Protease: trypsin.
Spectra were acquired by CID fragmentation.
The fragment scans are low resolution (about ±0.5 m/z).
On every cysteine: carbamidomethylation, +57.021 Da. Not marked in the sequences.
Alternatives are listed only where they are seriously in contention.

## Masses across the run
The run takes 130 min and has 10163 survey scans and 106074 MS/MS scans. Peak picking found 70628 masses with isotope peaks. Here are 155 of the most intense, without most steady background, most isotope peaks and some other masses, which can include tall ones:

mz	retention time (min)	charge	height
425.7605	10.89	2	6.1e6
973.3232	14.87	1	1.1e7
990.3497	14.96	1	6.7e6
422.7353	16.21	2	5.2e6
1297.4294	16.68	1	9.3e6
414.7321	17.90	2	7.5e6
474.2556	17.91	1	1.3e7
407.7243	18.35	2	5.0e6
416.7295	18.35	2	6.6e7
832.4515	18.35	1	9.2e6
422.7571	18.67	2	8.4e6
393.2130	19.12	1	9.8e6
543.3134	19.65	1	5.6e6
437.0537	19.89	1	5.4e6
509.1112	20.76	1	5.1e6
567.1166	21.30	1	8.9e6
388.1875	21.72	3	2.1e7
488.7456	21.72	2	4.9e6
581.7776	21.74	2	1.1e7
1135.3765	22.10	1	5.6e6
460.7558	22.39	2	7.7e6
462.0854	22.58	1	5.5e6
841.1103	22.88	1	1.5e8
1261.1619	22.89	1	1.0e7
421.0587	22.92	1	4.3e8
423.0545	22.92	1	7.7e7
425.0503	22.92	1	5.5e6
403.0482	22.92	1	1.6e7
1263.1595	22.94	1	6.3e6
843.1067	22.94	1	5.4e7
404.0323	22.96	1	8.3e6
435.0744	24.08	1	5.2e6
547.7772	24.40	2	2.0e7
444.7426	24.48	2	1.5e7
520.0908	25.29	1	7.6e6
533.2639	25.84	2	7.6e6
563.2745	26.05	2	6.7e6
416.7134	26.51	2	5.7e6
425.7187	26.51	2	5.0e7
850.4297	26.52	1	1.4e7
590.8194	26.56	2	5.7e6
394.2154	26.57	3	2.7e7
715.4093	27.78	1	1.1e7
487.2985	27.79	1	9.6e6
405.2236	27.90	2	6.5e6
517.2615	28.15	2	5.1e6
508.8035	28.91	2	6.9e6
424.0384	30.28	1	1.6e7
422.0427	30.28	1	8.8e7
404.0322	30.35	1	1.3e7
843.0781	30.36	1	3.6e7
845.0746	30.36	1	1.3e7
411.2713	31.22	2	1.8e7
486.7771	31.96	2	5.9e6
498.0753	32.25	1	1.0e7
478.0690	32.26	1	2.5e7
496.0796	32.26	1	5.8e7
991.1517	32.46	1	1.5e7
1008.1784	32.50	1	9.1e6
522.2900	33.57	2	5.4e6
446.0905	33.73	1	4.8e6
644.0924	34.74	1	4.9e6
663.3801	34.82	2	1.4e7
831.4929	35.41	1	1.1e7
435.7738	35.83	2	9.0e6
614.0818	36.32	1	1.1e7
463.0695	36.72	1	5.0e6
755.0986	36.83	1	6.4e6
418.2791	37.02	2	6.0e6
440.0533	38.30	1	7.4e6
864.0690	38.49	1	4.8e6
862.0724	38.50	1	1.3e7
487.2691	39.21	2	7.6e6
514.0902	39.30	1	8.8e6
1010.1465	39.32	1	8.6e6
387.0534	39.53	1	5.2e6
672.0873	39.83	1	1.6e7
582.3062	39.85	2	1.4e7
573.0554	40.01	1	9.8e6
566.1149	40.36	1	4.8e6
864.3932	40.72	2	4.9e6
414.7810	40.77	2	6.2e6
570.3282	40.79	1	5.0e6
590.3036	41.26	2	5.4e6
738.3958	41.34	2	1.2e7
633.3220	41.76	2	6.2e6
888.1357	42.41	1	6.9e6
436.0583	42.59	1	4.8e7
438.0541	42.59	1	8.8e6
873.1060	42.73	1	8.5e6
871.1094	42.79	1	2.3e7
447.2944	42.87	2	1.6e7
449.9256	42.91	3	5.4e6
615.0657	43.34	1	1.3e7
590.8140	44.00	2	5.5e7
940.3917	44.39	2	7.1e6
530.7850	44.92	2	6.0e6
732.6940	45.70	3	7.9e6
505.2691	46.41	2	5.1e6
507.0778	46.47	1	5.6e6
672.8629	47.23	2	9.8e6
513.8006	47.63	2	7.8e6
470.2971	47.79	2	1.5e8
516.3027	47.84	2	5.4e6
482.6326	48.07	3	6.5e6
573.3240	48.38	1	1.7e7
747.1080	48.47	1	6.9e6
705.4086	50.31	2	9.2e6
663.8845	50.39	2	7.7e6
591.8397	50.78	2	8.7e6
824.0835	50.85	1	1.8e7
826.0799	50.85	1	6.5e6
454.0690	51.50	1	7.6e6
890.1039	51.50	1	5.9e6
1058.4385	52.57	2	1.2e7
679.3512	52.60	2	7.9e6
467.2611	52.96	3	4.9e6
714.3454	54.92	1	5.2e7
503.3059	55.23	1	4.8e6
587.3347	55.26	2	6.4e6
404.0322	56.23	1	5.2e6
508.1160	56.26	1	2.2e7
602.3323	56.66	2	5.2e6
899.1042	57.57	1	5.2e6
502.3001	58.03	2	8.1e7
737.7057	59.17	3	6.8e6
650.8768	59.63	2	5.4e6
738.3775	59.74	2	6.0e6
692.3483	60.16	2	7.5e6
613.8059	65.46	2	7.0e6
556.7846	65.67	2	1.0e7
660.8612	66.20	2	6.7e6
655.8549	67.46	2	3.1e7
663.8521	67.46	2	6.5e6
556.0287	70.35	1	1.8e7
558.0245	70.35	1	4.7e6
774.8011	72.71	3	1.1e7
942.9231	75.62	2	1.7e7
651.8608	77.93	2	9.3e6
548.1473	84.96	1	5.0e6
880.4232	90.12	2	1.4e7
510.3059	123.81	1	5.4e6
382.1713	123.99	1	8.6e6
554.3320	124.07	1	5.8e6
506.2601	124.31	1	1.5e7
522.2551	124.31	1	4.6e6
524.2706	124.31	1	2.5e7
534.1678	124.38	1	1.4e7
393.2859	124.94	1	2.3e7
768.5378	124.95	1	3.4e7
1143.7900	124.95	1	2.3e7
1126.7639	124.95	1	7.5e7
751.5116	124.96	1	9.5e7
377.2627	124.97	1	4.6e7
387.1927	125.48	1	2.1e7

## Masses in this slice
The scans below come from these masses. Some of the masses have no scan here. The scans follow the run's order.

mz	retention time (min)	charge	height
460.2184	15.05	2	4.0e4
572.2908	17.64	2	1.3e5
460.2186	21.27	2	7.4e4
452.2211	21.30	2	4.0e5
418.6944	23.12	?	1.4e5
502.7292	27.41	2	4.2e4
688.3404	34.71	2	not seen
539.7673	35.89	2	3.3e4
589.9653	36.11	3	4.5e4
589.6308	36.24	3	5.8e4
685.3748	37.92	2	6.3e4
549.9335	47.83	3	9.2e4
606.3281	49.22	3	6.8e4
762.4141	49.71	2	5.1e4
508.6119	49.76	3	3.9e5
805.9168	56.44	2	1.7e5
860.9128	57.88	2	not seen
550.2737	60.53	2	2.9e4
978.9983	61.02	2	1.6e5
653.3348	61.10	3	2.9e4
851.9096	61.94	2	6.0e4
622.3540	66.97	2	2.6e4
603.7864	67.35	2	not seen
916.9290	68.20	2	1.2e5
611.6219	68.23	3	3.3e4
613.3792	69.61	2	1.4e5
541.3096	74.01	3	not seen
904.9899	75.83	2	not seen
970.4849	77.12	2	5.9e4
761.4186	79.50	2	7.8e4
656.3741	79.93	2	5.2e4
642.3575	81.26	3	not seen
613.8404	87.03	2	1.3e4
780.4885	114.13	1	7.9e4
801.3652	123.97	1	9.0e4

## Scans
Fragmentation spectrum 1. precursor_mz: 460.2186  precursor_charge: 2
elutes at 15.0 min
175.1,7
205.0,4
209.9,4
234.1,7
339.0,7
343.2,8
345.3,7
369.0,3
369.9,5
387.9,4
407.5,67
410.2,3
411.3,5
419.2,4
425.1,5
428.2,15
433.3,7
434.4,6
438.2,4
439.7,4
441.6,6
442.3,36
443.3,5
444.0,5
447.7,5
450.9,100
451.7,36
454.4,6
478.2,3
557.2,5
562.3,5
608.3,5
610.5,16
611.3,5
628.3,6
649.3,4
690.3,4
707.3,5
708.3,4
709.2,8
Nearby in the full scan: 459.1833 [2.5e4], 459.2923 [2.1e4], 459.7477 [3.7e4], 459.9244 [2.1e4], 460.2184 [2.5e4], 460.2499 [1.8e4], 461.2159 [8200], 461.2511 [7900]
Plausible peptides:
- M(ox)GSADVAPR | near certain
What each peak is: 175.1 is y1 +R, 343.2 is y3 +AP, 442.3 is y4 +V, 557.2 is y5 +D, 628.3 is y6 +A, 205.0 is b2 +M(ox)G, 478.2 is b5 +SAD, 450.9 is prec-H2O++, 443.3 is y4 isotope

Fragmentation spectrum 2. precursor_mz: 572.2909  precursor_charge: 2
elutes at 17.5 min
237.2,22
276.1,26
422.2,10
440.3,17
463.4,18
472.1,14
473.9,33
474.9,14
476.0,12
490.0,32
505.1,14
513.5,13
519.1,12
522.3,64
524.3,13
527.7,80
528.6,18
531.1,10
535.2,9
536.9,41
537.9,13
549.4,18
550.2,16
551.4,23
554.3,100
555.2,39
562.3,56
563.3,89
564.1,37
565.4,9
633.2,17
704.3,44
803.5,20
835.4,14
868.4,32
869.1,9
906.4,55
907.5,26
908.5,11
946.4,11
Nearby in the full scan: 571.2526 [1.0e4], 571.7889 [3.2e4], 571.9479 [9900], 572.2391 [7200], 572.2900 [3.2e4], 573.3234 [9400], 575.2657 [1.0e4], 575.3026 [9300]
Plausible peptides:
- APATVAAGGGDTR | near certain
What each peak is: 276.1 is y2 +TR, 505.1 is y5 +GGD, 562.3 is y6 +G, 633.2 is y7 +A, 704.3 is y8 +A, 803.5 is y9 +V, 536.9 is y12++ +PAT, 440.3 is b5, 868.4 is b11, 422.2 is b5-H2O, 563.3 is prec-H2O++

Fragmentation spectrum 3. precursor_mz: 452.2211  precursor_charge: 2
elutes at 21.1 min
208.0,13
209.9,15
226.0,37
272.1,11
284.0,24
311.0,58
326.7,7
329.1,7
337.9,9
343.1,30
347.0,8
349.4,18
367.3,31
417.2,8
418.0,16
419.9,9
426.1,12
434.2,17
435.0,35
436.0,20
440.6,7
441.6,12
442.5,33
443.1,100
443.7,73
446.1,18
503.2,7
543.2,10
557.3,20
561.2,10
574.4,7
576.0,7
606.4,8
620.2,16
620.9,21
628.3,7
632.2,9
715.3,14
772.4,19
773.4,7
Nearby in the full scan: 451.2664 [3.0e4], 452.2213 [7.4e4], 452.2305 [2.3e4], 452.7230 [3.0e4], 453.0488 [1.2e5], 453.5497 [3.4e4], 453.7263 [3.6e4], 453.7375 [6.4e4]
Against scan 1, the neutral mass is about 16.00 Da lighter. The peaks in common include that scan's y3, y5 and y6.
Plausible peptides:
- MGSADVAPR | near certain
What each peak is: 272.1 is y2 +PR, 343.1 is y3 +A, 557.3 is y5 +DV, 628.3 is y6 +A, 715.3 is y7 +S, 772.4 is y8 +G, 347.0 is b4, 561.2 is b6 +DV, 632.2 is b7 +A, 329.1 is b4-H2O, 543.2 is b6-H2O, 434.2 is a5, 443.1 is prec-H2O++, 773.4 is y8 isotope

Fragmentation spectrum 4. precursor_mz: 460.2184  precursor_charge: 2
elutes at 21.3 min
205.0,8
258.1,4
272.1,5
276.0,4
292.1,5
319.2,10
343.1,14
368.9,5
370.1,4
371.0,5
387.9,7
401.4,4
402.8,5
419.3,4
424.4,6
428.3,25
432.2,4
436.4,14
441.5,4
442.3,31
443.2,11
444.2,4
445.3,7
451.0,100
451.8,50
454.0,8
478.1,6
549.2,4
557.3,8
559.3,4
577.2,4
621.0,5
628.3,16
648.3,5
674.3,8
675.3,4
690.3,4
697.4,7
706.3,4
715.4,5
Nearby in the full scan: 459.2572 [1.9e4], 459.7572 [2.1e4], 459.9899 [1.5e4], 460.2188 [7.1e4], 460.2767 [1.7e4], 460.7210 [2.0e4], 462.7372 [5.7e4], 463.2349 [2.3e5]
The same precursor as scan 1, but 6 min later. Recurring here: scan 1's b2, b5, y3, y4, y5 and y6.
Plausible peptides:
- M(ox)GSADVAPR | near certain
What each peak is: 272.1 is y2 +PR, 343.1 is y3 +A, 442.3 is y4 +V, 557.3 is y5 +D, 628.3 is y6 +A, 715.4 is y7 +S, 205.0 is b2 +M(ox)G, 292.1 is b3 +S, 478.1 is b5 +AD, 577.2 is b6 +V, 648.3 is b7 +A, 697.4 is y7-H2O, 559.3 is b6-H2O, 549.2 is a6, 451.0 is prec-H2O++, 443.2 is y4 isotope

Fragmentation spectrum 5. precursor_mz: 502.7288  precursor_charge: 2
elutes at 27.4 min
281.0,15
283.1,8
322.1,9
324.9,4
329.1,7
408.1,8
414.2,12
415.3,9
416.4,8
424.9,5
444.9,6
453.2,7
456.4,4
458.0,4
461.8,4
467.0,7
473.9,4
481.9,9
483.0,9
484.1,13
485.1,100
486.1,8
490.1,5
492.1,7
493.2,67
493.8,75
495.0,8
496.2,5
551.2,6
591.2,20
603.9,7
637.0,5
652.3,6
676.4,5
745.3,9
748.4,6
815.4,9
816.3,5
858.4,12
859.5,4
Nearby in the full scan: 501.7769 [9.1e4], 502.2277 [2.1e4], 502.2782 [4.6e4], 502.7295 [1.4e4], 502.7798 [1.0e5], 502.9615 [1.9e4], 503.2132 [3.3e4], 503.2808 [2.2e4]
Plausible peptides:
- STYTGGDFR picked at isotope +1 | near certain
What each peak is: 322.1 is y2 +FR, 551.2 is y5 +GGD, 652.3 is y6 +T, 815.4 is y7 +Y, 408.1 is y7++, 453.2 is b4, 493.2 is prec-H2O++, 816.3 is y7 isotope

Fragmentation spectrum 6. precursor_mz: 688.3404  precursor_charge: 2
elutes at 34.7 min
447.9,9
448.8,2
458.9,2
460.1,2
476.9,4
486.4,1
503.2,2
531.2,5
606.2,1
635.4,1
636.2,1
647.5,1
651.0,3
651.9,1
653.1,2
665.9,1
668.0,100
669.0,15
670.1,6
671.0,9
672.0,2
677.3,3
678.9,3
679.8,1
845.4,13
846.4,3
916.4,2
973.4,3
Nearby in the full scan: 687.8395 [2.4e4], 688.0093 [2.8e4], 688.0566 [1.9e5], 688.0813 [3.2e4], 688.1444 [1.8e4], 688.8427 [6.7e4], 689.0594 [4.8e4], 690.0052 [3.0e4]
Plausible peptides:
- APAYGAPAPAYGGGR | very likely
What each peak is: 677.3 is y7, 845.4 is y9 +PA, 916.4 is y10 +A, 973.4 is y11 +G, 460.1 is b5, 531.2 is b6 +A, 846.4 is y9 isotope

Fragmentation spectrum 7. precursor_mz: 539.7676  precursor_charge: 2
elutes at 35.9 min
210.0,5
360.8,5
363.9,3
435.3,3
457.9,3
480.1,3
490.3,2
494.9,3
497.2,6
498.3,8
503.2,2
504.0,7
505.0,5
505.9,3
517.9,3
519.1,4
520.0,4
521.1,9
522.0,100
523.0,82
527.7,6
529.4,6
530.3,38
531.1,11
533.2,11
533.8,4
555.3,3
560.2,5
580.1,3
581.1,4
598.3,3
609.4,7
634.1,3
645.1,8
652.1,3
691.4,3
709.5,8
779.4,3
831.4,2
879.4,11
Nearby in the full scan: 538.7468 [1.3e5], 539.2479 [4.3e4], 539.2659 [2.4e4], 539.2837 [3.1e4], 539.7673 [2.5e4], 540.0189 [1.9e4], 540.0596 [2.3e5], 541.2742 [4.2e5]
Plausible peptides: no peptide assigned

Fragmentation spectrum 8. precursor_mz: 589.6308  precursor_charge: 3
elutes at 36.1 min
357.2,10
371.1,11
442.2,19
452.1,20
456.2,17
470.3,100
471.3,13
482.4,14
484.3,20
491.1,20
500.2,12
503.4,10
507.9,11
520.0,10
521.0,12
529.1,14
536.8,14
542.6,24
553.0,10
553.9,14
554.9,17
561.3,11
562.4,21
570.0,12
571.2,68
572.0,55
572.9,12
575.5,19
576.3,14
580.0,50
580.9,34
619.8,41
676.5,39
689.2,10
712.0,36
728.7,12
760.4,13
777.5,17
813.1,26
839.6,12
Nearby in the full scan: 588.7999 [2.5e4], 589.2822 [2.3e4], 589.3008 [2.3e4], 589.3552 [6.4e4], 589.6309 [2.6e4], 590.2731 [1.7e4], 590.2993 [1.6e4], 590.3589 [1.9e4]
Plausible peptides:
- AAAMALAQHPVVNASCR | very likely
What each peak is: 452.1 is y8++, 619.8 is y11++ +AQH, 676.5 is y12++ +L, 712.0 is y13++ +A, 777.5 is y14++ +M, 813.1 is y15++ +A, 529.1 is b6

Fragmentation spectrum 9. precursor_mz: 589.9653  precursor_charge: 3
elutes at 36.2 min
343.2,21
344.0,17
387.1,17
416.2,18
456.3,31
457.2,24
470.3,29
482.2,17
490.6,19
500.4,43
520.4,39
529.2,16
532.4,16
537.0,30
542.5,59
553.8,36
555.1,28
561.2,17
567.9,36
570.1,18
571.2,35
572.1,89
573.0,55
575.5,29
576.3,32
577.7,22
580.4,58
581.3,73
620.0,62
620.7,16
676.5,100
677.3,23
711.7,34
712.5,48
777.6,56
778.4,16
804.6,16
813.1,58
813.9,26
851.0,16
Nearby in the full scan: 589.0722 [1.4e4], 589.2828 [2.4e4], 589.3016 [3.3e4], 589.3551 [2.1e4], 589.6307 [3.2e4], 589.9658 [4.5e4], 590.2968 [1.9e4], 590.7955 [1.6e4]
Plausible peptides:
- AAAMALAQHPVVNASCR picked at isotope +1 | near certain
What each peak is: 520.4 is y9++, 620.0 is y11++ +AQ, 676.5 is y12++ +L, 711.7 is y13++ +A, 777.6 is y14++ +M, 813.1 is y15++ +A, 542.5 is y15+++, 416.2 is b5, 529.2 is b6 +L, 482.2 is b10++, 581.3 is b12++ +VV

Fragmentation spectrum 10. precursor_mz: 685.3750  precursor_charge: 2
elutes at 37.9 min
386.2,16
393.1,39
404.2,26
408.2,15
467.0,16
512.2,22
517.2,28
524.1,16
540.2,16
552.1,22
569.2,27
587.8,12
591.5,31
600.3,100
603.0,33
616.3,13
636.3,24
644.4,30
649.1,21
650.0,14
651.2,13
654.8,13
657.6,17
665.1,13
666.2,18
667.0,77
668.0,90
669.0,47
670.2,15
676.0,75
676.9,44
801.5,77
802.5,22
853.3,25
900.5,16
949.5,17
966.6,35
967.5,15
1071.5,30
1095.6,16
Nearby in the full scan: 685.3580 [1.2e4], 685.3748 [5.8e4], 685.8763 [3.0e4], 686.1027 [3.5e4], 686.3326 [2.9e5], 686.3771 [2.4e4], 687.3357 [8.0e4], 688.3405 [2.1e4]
Plausible peptides:
- AVQGNVGQVLEQK | near certain
What each peak is: 404.2 is y3 +EQK, 517.2 is y4 +L, 616.3 is y5 +V, 801.5 is y7 +GQ, 900.5 is y8 +V, 1071.5 is y10 +GN, 600.3 is y11++ +Q, 569.2 is b6, 853.3 is b9 +GQV, 966.6 is b10 +L, 1095.6 is b11 +E, 386.2 is y3-H2O, 552.1 is b6-NH3, 949.5 is b10-NH3, 676.0 is prec-H2O++, 802.5 is y7 isotope, 967.5 is b10 isotope

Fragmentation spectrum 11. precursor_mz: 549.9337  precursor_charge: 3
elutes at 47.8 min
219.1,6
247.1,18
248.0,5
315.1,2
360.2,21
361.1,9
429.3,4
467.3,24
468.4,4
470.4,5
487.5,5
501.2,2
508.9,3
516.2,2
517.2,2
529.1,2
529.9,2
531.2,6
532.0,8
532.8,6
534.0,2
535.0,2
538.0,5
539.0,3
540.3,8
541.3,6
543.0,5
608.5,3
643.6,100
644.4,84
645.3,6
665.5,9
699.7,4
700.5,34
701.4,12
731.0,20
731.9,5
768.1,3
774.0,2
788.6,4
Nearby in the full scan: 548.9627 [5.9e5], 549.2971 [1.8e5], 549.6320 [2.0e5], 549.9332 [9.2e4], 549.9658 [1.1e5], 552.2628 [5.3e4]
Plausible peptides:
- ADMNIESHDAVFAVK picked at isotope +1 | likely
What each peak is: 487.5 is y9++, 608.5 is y11++ +IE, 665.5 is y12++ +N, 731.0 is y13++ +M, 788.6 is y14++ +D

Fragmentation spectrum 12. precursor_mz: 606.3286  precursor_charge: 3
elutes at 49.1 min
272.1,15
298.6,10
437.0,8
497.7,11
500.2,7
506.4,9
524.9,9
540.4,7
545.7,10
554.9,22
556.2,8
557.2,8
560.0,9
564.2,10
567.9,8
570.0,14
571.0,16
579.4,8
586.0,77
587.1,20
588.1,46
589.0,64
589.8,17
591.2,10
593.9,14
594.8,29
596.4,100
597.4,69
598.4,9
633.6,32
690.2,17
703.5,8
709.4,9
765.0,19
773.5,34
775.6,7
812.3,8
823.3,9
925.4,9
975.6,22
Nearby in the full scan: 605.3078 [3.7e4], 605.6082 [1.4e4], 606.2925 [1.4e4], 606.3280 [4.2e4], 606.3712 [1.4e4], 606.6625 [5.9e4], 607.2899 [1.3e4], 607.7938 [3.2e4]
Plausible peptides:
- IHPLPYADSNLPVQPR | very likely
What each peak is: 272.1 is y2 +PR, 596.4 is y5 +PVQ, 298.6 is y5++, 709.4 is y6 +L, 823.3 is y7 +N, 497.7 is b9++, 554.9 is b10++ +N, 773.5 is b14++, 579.4 is y5-NH3

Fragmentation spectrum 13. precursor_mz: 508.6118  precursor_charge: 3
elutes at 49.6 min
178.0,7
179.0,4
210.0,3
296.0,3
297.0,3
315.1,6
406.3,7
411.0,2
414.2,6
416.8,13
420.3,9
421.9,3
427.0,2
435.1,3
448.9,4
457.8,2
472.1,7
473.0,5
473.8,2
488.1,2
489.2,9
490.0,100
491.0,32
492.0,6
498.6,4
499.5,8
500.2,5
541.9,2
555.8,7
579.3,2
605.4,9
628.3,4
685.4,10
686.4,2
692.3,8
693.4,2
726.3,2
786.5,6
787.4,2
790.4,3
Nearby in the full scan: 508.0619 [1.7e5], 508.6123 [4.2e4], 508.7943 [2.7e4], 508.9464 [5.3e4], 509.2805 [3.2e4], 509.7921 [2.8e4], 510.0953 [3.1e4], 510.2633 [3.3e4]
Plausible peptides:
- LAHDAALFGDVVPAK | very likely
What each peak is: 315.1 is y3 +PAK, 414.2 is y4 +V, 628.3 is y6 +DV, 685.4 is y7 +G, 416.8 is y8++ +F, 579.3 is b6, 692.3 is b7 +L, 420.3 is b8++ +F, 448.9 is b9++ +G, 555.8 is b11++ +DV, 605.4 is b12++ +V, 686.4 is y7 isotope, 693.4 is b7 isotope

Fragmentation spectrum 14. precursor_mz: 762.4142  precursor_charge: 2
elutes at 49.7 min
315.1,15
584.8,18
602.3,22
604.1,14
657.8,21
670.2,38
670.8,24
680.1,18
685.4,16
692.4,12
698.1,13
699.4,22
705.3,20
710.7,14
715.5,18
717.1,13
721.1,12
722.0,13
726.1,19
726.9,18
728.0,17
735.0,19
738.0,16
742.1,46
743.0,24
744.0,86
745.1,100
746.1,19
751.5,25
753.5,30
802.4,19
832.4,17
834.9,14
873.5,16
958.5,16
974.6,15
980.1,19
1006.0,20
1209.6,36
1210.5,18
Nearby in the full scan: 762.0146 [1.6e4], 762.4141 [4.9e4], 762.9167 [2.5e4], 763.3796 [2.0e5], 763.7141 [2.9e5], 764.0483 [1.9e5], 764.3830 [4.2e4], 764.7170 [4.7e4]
Same neutral mass as scan 13, in a different charge state and at about the same time. The peaks in common include scan 13's b7, y3 and y7.
Plausible peptides:
- LAHDAALFGDVVPAK | very likely
What each peak is: 315.1 is y3 +PAK, 685.4 is y7, 832.4 is y8 +F, 670.2 is y13++, 692.4 is b7, 1209.6 is b12, 753.5 is prec-H2O++, 1210.5 is b12 isotope

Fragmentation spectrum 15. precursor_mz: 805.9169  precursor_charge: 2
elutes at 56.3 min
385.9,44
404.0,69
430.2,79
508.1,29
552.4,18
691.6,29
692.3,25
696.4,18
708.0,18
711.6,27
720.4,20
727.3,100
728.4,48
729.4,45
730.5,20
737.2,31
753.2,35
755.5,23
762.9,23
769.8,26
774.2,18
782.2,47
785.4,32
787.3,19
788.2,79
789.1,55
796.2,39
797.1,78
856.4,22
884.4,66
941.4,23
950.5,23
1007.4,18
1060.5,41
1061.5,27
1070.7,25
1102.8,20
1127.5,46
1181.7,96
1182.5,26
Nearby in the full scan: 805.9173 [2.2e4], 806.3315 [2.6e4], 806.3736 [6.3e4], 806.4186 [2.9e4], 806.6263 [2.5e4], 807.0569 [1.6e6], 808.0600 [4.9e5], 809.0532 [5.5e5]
Plausible peptides:
- LAGELGEDVPSLPEGK | very likely
What each peak is: 430.2 is y4, 727.3 is y7 +PSL, 941.4 is y9 +DV, 1127.5 is y11 +GE, 785.4 is b8, 884.4 is b9 +V, 1181.7 is b12 +PSL, 856.4 is a9, 797.1 is prec-H2O++, 728.4 is y7 isotope, 1182.5 is b12 isotope

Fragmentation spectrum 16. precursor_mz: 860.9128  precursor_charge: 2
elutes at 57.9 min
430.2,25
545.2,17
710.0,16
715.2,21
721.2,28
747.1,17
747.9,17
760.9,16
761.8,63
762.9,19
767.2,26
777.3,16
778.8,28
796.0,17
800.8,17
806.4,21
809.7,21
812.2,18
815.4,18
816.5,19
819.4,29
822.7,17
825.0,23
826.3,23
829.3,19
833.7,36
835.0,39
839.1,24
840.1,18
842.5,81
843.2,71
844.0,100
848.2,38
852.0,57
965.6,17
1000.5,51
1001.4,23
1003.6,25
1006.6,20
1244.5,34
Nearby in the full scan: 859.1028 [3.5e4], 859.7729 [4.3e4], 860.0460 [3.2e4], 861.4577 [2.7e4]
Plausible peptides:
- VVFMDEPSTGLDPASR | very likely
What each peak is: 430.2 is y4, 545.2 is y5 +D, 715.2 is y7 +GL, 816.5 is y8 +T, 1000.5 is y10 +PS, 1244.5 is y12 +DE, 761.8 is y14++ +FM, 721.2 is b6, 1006.6 is b9 +PST, 852.0 is prec-H2O++, 1001.4 is y10 isotope

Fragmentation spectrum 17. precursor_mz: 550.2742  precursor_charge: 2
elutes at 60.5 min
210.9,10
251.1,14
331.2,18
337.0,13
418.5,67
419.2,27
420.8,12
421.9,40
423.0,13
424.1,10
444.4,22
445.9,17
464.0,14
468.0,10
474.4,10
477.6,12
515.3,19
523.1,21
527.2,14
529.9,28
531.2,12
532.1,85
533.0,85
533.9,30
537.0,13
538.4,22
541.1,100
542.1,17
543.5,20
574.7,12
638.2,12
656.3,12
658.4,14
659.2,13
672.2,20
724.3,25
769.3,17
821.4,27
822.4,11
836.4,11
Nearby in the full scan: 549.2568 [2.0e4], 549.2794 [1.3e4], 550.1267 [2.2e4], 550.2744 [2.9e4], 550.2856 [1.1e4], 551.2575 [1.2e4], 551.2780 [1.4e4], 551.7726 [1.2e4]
Plausible peptides:
- DYYDVLGVR | very likely
What each peak is: 331.2 is y3 +GVR, 444.4 is y4 +L, 543.5 is y5 +V, 658.4 is y6 +D, 821.4 is y7 +Y, 656.3 is b5, 769.3 is b6 +L, 638.2 is b5-H2O, 251.1 is a2, 541.1 is prec-H2O++, 822.4 is y7 isotope

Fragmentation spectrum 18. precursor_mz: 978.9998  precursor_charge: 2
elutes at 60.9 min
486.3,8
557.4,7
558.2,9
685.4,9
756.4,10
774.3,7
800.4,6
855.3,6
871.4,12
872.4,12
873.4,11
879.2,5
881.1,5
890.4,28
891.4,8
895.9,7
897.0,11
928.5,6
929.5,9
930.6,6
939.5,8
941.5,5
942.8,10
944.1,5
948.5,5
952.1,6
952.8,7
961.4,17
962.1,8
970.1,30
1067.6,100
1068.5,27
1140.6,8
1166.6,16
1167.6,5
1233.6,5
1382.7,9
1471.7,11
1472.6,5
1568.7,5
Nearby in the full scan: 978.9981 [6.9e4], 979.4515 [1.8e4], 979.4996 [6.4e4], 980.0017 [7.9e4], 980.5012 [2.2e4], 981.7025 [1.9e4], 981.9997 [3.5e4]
Plausible peptides:
- QFLGESEVPVADGAAPEIK | near certain
What each peak is: 486.3 is y4, 557.4 is y5 +A, 685.4 is y7 +GA, 800.4 is y8 +D, 871.4 is y9 +A, 1067.6 is y11 +PV, 1166.6 is y12 +V, 1382.7 is y14 +SE, 756.4 is y15++ +E, 890.4 is b8, 1471.7 is b15, 558.2 is b5-NH3, 774.3 is b7-NH3, 1140.6 is b11-NH3, 970.1 is prec-H2O++, 891.4 is b8 isotope, 1167.6 is y12 isotope, 1472.6 is b15 isotope

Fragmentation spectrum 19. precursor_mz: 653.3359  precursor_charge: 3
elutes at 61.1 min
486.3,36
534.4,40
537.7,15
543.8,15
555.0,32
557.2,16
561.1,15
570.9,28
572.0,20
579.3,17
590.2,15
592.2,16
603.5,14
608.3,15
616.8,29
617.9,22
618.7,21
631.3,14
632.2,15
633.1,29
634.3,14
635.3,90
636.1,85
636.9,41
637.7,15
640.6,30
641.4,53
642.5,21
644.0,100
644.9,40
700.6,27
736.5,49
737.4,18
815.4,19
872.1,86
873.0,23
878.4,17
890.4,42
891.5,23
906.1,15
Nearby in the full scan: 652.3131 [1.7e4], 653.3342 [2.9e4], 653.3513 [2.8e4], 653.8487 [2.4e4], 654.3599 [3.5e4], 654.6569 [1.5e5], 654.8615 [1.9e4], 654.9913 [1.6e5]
Plausible peptides:
- QFLGESEVPVADGAAPEIK picked at isotope +1 | toss-up
What each peak is: 486.3 is y4, 534.4 is y11++, 890.4 is b8, 543.8 is b10++ +PV, 579.3 is b11++ +A, 736.5 is b15++, 557.2 is y5 or b5-H2O, 906.1 is b18++ or y18-H2O++, 891.5 is b8 isotope

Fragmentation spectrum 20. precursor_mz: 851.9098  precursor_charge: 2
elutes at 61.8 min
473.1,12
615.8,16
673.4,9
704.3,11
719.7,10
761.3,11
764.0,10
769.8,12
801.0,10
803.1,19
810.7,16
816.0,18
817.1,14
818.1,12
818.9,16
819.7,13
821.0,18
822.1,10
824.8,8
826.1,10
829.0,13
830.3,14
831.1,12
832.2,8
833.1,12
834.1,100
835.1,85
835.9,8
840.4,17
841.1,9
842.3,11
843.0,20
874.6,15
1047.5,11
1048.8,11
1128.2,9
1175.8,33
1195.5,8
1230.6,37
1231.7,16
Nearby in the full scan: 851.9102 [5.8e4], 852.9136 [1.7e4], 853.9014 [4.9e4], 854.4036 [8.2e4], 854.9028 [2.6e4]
Plausible peptides:
- VEEDPSGDGLESLISR | very likely
What each peak is: 704.3 is y6, 874.6 is y8 +GL, 1230.6 is y12, 615.8 is y12++, 673.4 is y13++ +D, 473.1 is b4, 843.0 is prec-H2O++, 1231.7 is y12 isotope

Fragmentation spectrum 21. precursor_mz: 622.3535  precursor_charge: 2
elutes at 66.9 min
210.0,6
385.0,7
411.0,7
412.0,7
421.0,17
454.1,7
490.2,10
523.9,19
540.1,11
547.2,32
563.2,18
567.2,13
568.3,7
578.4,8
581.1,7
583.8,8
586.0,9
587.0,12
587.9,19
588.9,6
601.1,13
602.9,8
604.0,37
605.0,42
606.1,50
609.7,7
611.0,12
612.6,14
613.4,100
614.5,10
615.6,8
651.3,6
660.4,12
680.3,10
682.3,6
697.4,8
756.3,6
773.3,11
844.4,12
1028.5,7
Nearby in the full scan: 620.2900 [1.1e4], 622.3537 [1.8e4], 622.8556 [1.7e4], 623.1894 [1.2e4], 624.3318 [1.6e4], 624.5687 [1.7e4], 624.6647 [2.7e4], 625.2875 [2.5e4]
Plausible peptides:
- QSALALLGDISR | near certain
What each peak is: 490.2 is y4, 547.2 is y5 +G, 660.4 is y6 +L, 773.3 is y7 +L, 844.4 is y8 +A, 1028.5 is y10 +AL, 697.4 is b7, 454.1 is b5-NH3, 567.2 is b6-NH3, 680.3 is b7-NH3, 613.4 is prec-H2O++

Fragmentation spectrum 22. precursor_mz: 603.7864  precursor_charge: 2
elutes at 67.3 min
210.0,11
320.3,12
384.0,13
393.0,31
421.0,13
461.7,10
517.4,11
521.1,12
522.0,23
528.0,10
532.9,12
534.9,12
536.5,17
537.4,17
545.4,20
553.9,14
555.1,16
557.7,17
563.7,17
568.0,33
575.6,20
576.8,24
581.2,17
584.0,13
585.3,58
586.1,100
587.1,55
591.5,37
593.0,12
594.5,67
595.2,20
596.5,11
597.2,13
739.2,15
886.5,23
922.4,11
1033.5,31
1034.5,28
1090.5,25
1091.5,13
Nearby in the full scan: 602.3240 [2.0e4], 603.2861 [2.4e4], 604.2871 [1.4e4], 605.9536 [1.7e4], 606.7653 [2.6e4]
Plausible peptides:
- FHVPEEFFGP picked at isotope +1 | near certain
What each peak is: 320.3 is y3 +FGP, 596.5 is y5 +EF, 384.0 is b3 +FHV, 739.2 is b6 +PEE, 886.5 is b7 +F, 1033.5 is b8 +F, 517.4 is b8++, 1090.5 is b9 +G, 594.5 is prec-H2O++, 1091.5 is b9 isotope

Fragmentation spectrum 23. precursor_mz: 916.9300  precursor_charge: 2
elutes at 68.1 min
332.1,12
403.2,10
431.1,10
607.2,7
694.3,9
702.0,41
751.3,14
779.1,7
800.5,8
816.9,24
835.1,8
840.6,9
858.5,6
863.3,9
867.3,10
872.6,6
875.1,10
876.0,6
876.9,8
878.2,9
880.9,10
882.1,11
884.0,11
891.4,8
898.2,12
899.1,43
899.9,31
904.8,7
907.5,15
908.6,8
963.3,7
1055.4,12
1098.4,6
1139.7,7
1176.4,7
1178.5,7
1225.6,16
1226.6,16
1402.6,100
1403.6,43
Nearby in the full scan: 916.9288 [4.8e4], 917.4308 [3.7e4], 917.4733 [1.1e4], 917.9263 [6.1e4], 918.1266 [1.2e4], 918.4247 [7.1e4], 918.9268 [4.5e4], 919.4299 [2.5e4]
Plausible peptides:
- TVMVPEGFDYELYNR | very likely
What each peak is: 694.3 is y5, 1176.4 is y9, 1402.6 is y11 +PE, 702.0 is y11++, 751.3 is y12++ +V, 816.9 is y13++ +M, 332.1 is b3 +TVM, 431.1 is b4 +V, 1139.7 is b10, 403.2 is a4, 1403.6 is y11 isotope

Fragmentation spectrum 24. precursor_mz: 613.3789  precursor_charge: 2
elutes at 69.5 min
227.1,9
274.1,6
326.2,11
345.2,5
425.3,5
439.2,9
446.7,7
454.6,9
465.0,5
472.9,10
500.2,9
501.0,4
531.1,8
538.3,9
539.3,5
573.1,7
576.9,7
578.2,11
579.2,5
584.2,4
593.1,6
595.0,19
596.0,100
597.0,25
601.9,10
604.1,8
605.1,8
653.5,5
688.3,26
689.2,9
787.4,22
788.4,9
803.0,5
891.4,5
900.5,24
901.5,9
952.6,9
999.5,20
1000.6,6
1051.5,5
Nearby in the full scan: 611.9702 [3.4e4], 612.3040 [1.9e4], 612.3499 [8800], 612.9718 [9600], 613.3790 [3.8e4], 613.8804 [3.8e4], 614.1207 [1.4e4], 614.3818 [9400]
Plausible peptides:
- LLVLVDDLAVR | near certain
What each peak is: 274.1 is y2 +VR, 345.2 is y3 +A, 688.3 is y6 +DDL, 787.4 is y7 +V, 900.5 is y8 +L, 999.5 is y9 +V, 500.2 is y9++, 227.1 is b2 +LL, 326.2 is b3 +V, 439.2 is b4 +L, 538.3 is b5 +V, 653.5 is b6 +D, 952.6 is b9 +DLA, 1051.5 is b10 +V, 689.2 is y6 isotope, 788.4 is y7 isotope, 901.5 is y8 isotope, 1000.6 is y9 isotope

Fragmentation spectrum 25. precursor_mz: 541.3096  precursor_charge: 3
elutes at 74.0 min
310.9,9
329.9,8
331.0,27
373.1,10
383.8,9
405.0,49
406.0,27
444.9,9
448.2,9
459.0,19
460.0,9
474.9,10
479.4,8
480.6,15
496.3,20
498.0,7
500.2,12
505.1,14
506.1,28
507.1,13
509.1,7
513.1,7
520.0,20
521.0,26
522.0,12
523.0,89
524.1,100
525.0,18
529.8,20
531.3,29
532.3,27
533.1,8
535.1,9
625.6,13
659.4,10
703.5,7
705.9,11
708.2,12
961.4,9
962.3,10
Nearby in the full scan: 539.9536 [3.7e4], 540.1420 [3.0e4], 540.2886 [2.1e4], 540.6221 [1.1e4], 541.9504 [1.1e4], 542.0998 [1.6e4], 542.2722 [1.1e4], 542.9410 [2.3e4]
Plausible peptides:
- EPITAALAQAGLLEPK | toss-up
What each peak is: 373.1 is y3 +EPK, 448.2 is b9++, 625.6 is b13++, 474.9 is b10-H2O++

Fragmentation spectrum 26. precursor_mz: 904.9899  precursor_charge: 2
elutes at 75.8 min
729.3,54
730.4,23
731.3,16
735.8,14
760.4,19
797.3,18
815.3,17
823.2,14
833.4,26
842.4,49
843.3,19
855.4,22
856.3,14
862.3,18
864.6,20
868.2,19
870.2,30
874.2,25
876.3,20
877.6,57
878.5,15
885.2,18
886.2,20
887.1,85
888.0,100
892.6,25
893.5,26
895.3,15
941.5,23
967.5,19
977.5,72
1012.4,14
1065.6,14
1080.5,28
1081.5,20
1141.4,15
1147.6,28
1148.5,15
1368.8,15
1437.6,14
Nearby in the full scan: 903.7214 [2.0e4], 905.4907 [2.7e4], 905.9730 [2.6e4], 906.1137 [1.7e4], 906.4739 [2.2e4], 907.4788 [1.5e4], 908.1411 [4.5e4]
Plausible peptides:
- DNVINLQAVLPDGDVVK | very likely
What each peak is: 729.3 is y7, 842.4 is y8 +L, 941.5 is y9 +V, 1012.4 is y10 +A, 797.3 is b7, 967.5 is b9 +AV, 1080.5 is b10 +L, 730.4 is y7 isotope, 843.3 is y8 isotope, 1081.5 is b10 isotope

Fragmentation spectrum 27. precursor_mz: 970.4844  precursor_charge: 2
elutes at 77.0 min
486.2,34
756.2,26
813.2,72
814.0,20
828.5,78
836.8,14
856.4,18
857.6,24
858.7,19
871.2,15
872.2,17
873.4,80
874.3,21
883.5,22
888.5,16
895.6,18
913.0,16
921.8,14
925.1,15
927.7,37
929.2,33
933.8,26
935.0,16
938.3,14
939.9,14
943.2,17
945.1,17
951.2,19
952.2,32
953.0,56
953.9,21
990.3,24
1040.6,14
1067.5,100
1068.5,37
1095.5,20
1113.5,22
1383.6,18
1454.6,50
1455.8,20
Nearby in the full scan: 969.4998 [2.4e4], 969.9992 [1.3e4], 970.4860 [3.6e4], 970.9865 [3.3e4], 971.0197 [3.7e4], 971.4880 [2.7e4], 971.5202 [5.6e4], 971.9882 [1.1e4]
Against scan 18, the neutral mass is about 17.03 Da lighter. Shared peaks include that scan's y4, y9 and y11. Shifted by that mass: that scan's b8 to 873.4, b15 to 1454.6.
Plausible peptides:
- (pyro)-QFLGESEVPVADGAAPEIK | very likely
What each peak is: 486.2 is y4, 871.2 is y9, 1067.5 is y11 +PV, 873.4 is b8, 1383.6 is b14, 1454.6 is b15 +A, 756.2 is b7-H2O, 856.4 is b8-NH3, 874.3 is b8 isotope, 1068.5 is y11 isotope, 1455.8 is b15 isotope

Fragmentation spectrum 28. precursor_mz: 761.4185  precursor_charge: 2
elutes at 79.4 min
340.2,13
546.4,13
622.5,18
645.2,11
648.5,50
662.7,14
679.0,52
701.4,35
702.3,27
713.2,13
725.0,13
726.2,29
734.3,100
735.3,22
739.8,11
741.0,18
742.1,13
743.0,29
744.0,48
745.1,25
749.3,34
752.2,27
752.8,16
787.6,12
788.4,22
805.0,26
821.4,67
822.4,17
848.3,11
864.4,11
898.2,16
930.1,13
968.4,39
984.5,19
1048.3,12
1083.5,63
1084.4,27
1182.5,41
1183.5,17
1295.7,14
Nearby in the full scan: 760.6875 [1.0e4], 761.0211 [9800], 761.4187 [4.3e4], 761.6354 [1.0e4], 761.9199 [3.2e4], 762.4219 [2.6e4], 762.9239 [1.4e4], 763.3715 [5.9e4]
Plausible peptides:
- LIIVDFSPVTDFR | near certain
What each peak is: 734.3 is y6, 821.4 is y7 +S, 968.4 is y8 +F, 1083.5 is y9 +D, 1182.5 is y10 +V, 1295.7 is y11 +I, 648.5 is y11++, 340.2 is b3 +LII, 701.4 is b6 +VDF, 788.4 is b7 +S, 984.5 is b9 +PV, 752.2 is prec-H2O++, 735.3 is y6 isotope, 822.4 is y7 isotope, 1084.4 is y9 isotope, 1183.5 is y10 isotope

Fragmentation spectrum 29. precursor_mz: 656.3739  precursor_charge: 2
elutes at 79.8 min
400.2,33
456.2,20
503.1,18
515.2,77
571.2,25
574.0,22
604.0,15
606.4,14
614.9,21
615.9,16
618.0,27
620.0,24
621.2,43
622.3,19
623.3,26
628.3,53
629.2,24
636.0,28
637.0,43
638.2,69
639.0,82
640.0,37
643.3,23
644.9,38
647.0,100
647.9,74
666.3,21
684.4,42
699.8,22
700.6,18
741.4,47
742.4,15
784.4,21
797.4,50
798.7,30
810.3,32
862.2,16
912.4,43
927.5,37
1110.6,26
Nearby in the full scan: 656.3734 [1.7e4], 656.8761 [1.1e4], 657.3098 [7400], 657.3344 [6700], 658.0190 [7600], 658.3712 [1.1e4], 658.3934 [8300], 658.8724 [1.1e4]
Plausible peptides:
- ALSLWILDPAGR | near certain
What each peak is: 400.2 is y4, 515.2 is y5 +D, 628.3 is y6 +L, 741.4 is y7 +I, 927.5 is y8 +W, 571.2 is b5, 684.4 is b6 +I, 797.4 is b7 +L, 912.4 is b8 +D, 1110.6 is y10-NH3, 666.3 is b6-H2O, 647.0 is prec-H2O++, 629.2 is y6 isotope, 742.4 is y7 isotope

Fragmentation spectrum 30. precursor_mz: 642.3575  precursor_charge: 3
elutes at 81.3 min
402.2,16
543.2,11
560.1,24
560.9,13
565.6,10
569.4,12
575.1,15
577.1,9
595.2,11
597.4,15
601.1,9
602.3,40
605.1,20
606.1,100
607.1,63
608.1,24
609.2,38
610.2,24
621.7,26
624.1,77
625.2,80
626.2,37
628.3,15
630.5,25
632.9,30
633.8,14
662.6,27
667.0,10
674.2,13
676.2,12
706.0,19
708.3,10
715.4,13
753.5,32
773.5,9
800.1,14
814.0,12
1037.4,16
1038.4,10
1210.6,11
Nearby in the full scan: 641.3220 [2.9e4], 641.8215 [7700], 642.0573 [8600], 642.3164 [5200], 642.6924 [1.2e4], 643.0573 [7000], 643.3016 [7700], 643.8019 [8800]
Plausible peptides:
- LGGVTSLPDLADALSIPASK | very likely
What each peak is: 402.2 is y4, 602.3 is y6 +SI, 715.4 is y7 +L, 543.2 is y11++, 601.1 is y12++ +D, 800.1 is y16++, 628.3 is b7, 1210.6 is b13, 606.1 is b13++, 662.6 is b14++ +L, 753.5 is b16-H2O++, 706.0 is y14++ or b15++

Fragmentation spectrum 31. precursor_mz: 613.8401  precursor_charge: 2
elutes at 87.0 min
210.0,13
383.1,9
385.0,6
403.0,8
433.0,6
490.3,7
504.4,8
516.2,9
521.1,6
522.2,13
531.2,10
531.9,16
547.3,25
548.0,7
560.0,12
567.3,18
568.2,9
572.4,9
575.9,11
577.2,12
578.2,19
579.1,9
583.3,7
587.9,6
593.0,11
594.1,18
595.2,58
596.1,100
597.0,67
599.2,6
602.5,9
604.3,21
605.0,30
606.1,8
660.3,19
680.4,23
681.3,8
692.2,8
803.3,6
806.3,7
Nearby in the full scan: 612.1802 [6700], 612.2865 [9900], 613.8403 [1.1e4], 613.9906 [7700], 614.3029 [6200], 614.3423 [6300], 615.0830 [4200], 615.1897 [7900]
Compared with scan 21, the neutral mass is about 17.03 Da lighter. Recurring here: that scan's y4, y5 and y6. Moved by the same mass: that scan's b7 to 680.4.
Plausible peptides:
- (pyro)-QSALALLGDISR | very likely
What each peak is: 490.3 is y4, 547.3 is y5 +G, 660.3 is y6 +L, 383.1 is b4, 567.3 is b6 +AL, 680.4 is b7 +L, 605.0 is prec-H2O++, 568.2 is b6 isotope, 681.3 is b7 isotope

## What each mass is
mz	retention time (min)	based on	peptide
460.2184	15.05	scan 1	M(ox)GSADVAPR
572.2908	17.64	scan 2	APATVAAGGGDTR
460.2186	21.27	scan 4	M(ox)GSADVAPR
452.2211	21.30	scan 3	MGSADVAPR
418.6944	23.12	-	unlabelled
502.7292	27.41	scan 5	STYTGGDFR picked at isotope +1
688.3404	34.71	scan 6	APAYGAPAPAYGGGR
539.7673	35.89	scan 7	unlabelled
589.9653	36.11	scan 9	AAAMALAQHPVVNASCR picked at isotope +1
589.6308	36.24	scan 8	AAAMALAQHPVVNASCR
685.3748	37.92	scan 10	AVQGNVGQVLEQK
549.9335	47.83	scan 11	ADMNIESHDAVFAVK picked at isotope +1 (uncertain)
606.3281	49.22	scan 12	IHPLPYADSNLPVQPR
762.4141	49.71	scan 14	LAHDAALFGDVVPAK
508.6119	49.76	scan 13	LAHDAALFGDVVPAK
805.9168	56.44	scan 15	LAGELGEDVPSLPEGK
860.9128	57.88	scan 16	VVFMDEPSTGLDPASR
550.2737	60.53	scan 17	DYYDVLGVR
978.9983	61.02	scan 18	QFLGESEVPVADGAAPEIK
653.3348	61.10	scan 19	QFLGESEVPVADGAAPEIK picked at isotope +1 (uncertain)
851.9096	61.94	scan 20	VEEDPSGDGLESLISR
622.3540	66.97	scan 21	QSALALLGDISR
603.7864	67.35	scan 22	FHVPEEFFGP picked at isotope +1
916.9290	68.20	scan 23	TVMVPEGFDYELYNR
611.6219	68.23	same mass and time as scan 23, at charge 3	TVMVPEGFDYELYNR
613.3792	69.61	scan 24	LLVLVDDLAVR
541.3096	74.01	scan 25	EPITAALAQAGLLEPK (uncertain)
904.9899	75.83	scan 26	DNVINLQAVLPDGDVVK
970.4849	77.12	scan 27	(pyro)-QFLGESEVPVADGAAPEIK
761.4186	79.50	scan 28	LIIVDFSPVTDFR
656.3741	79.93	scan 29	ALSLWILDPAGR
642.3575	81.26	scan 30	LGGVTSLPDLADALSIPASK
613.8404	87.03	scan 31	(pyro)-QSALALLGDISR
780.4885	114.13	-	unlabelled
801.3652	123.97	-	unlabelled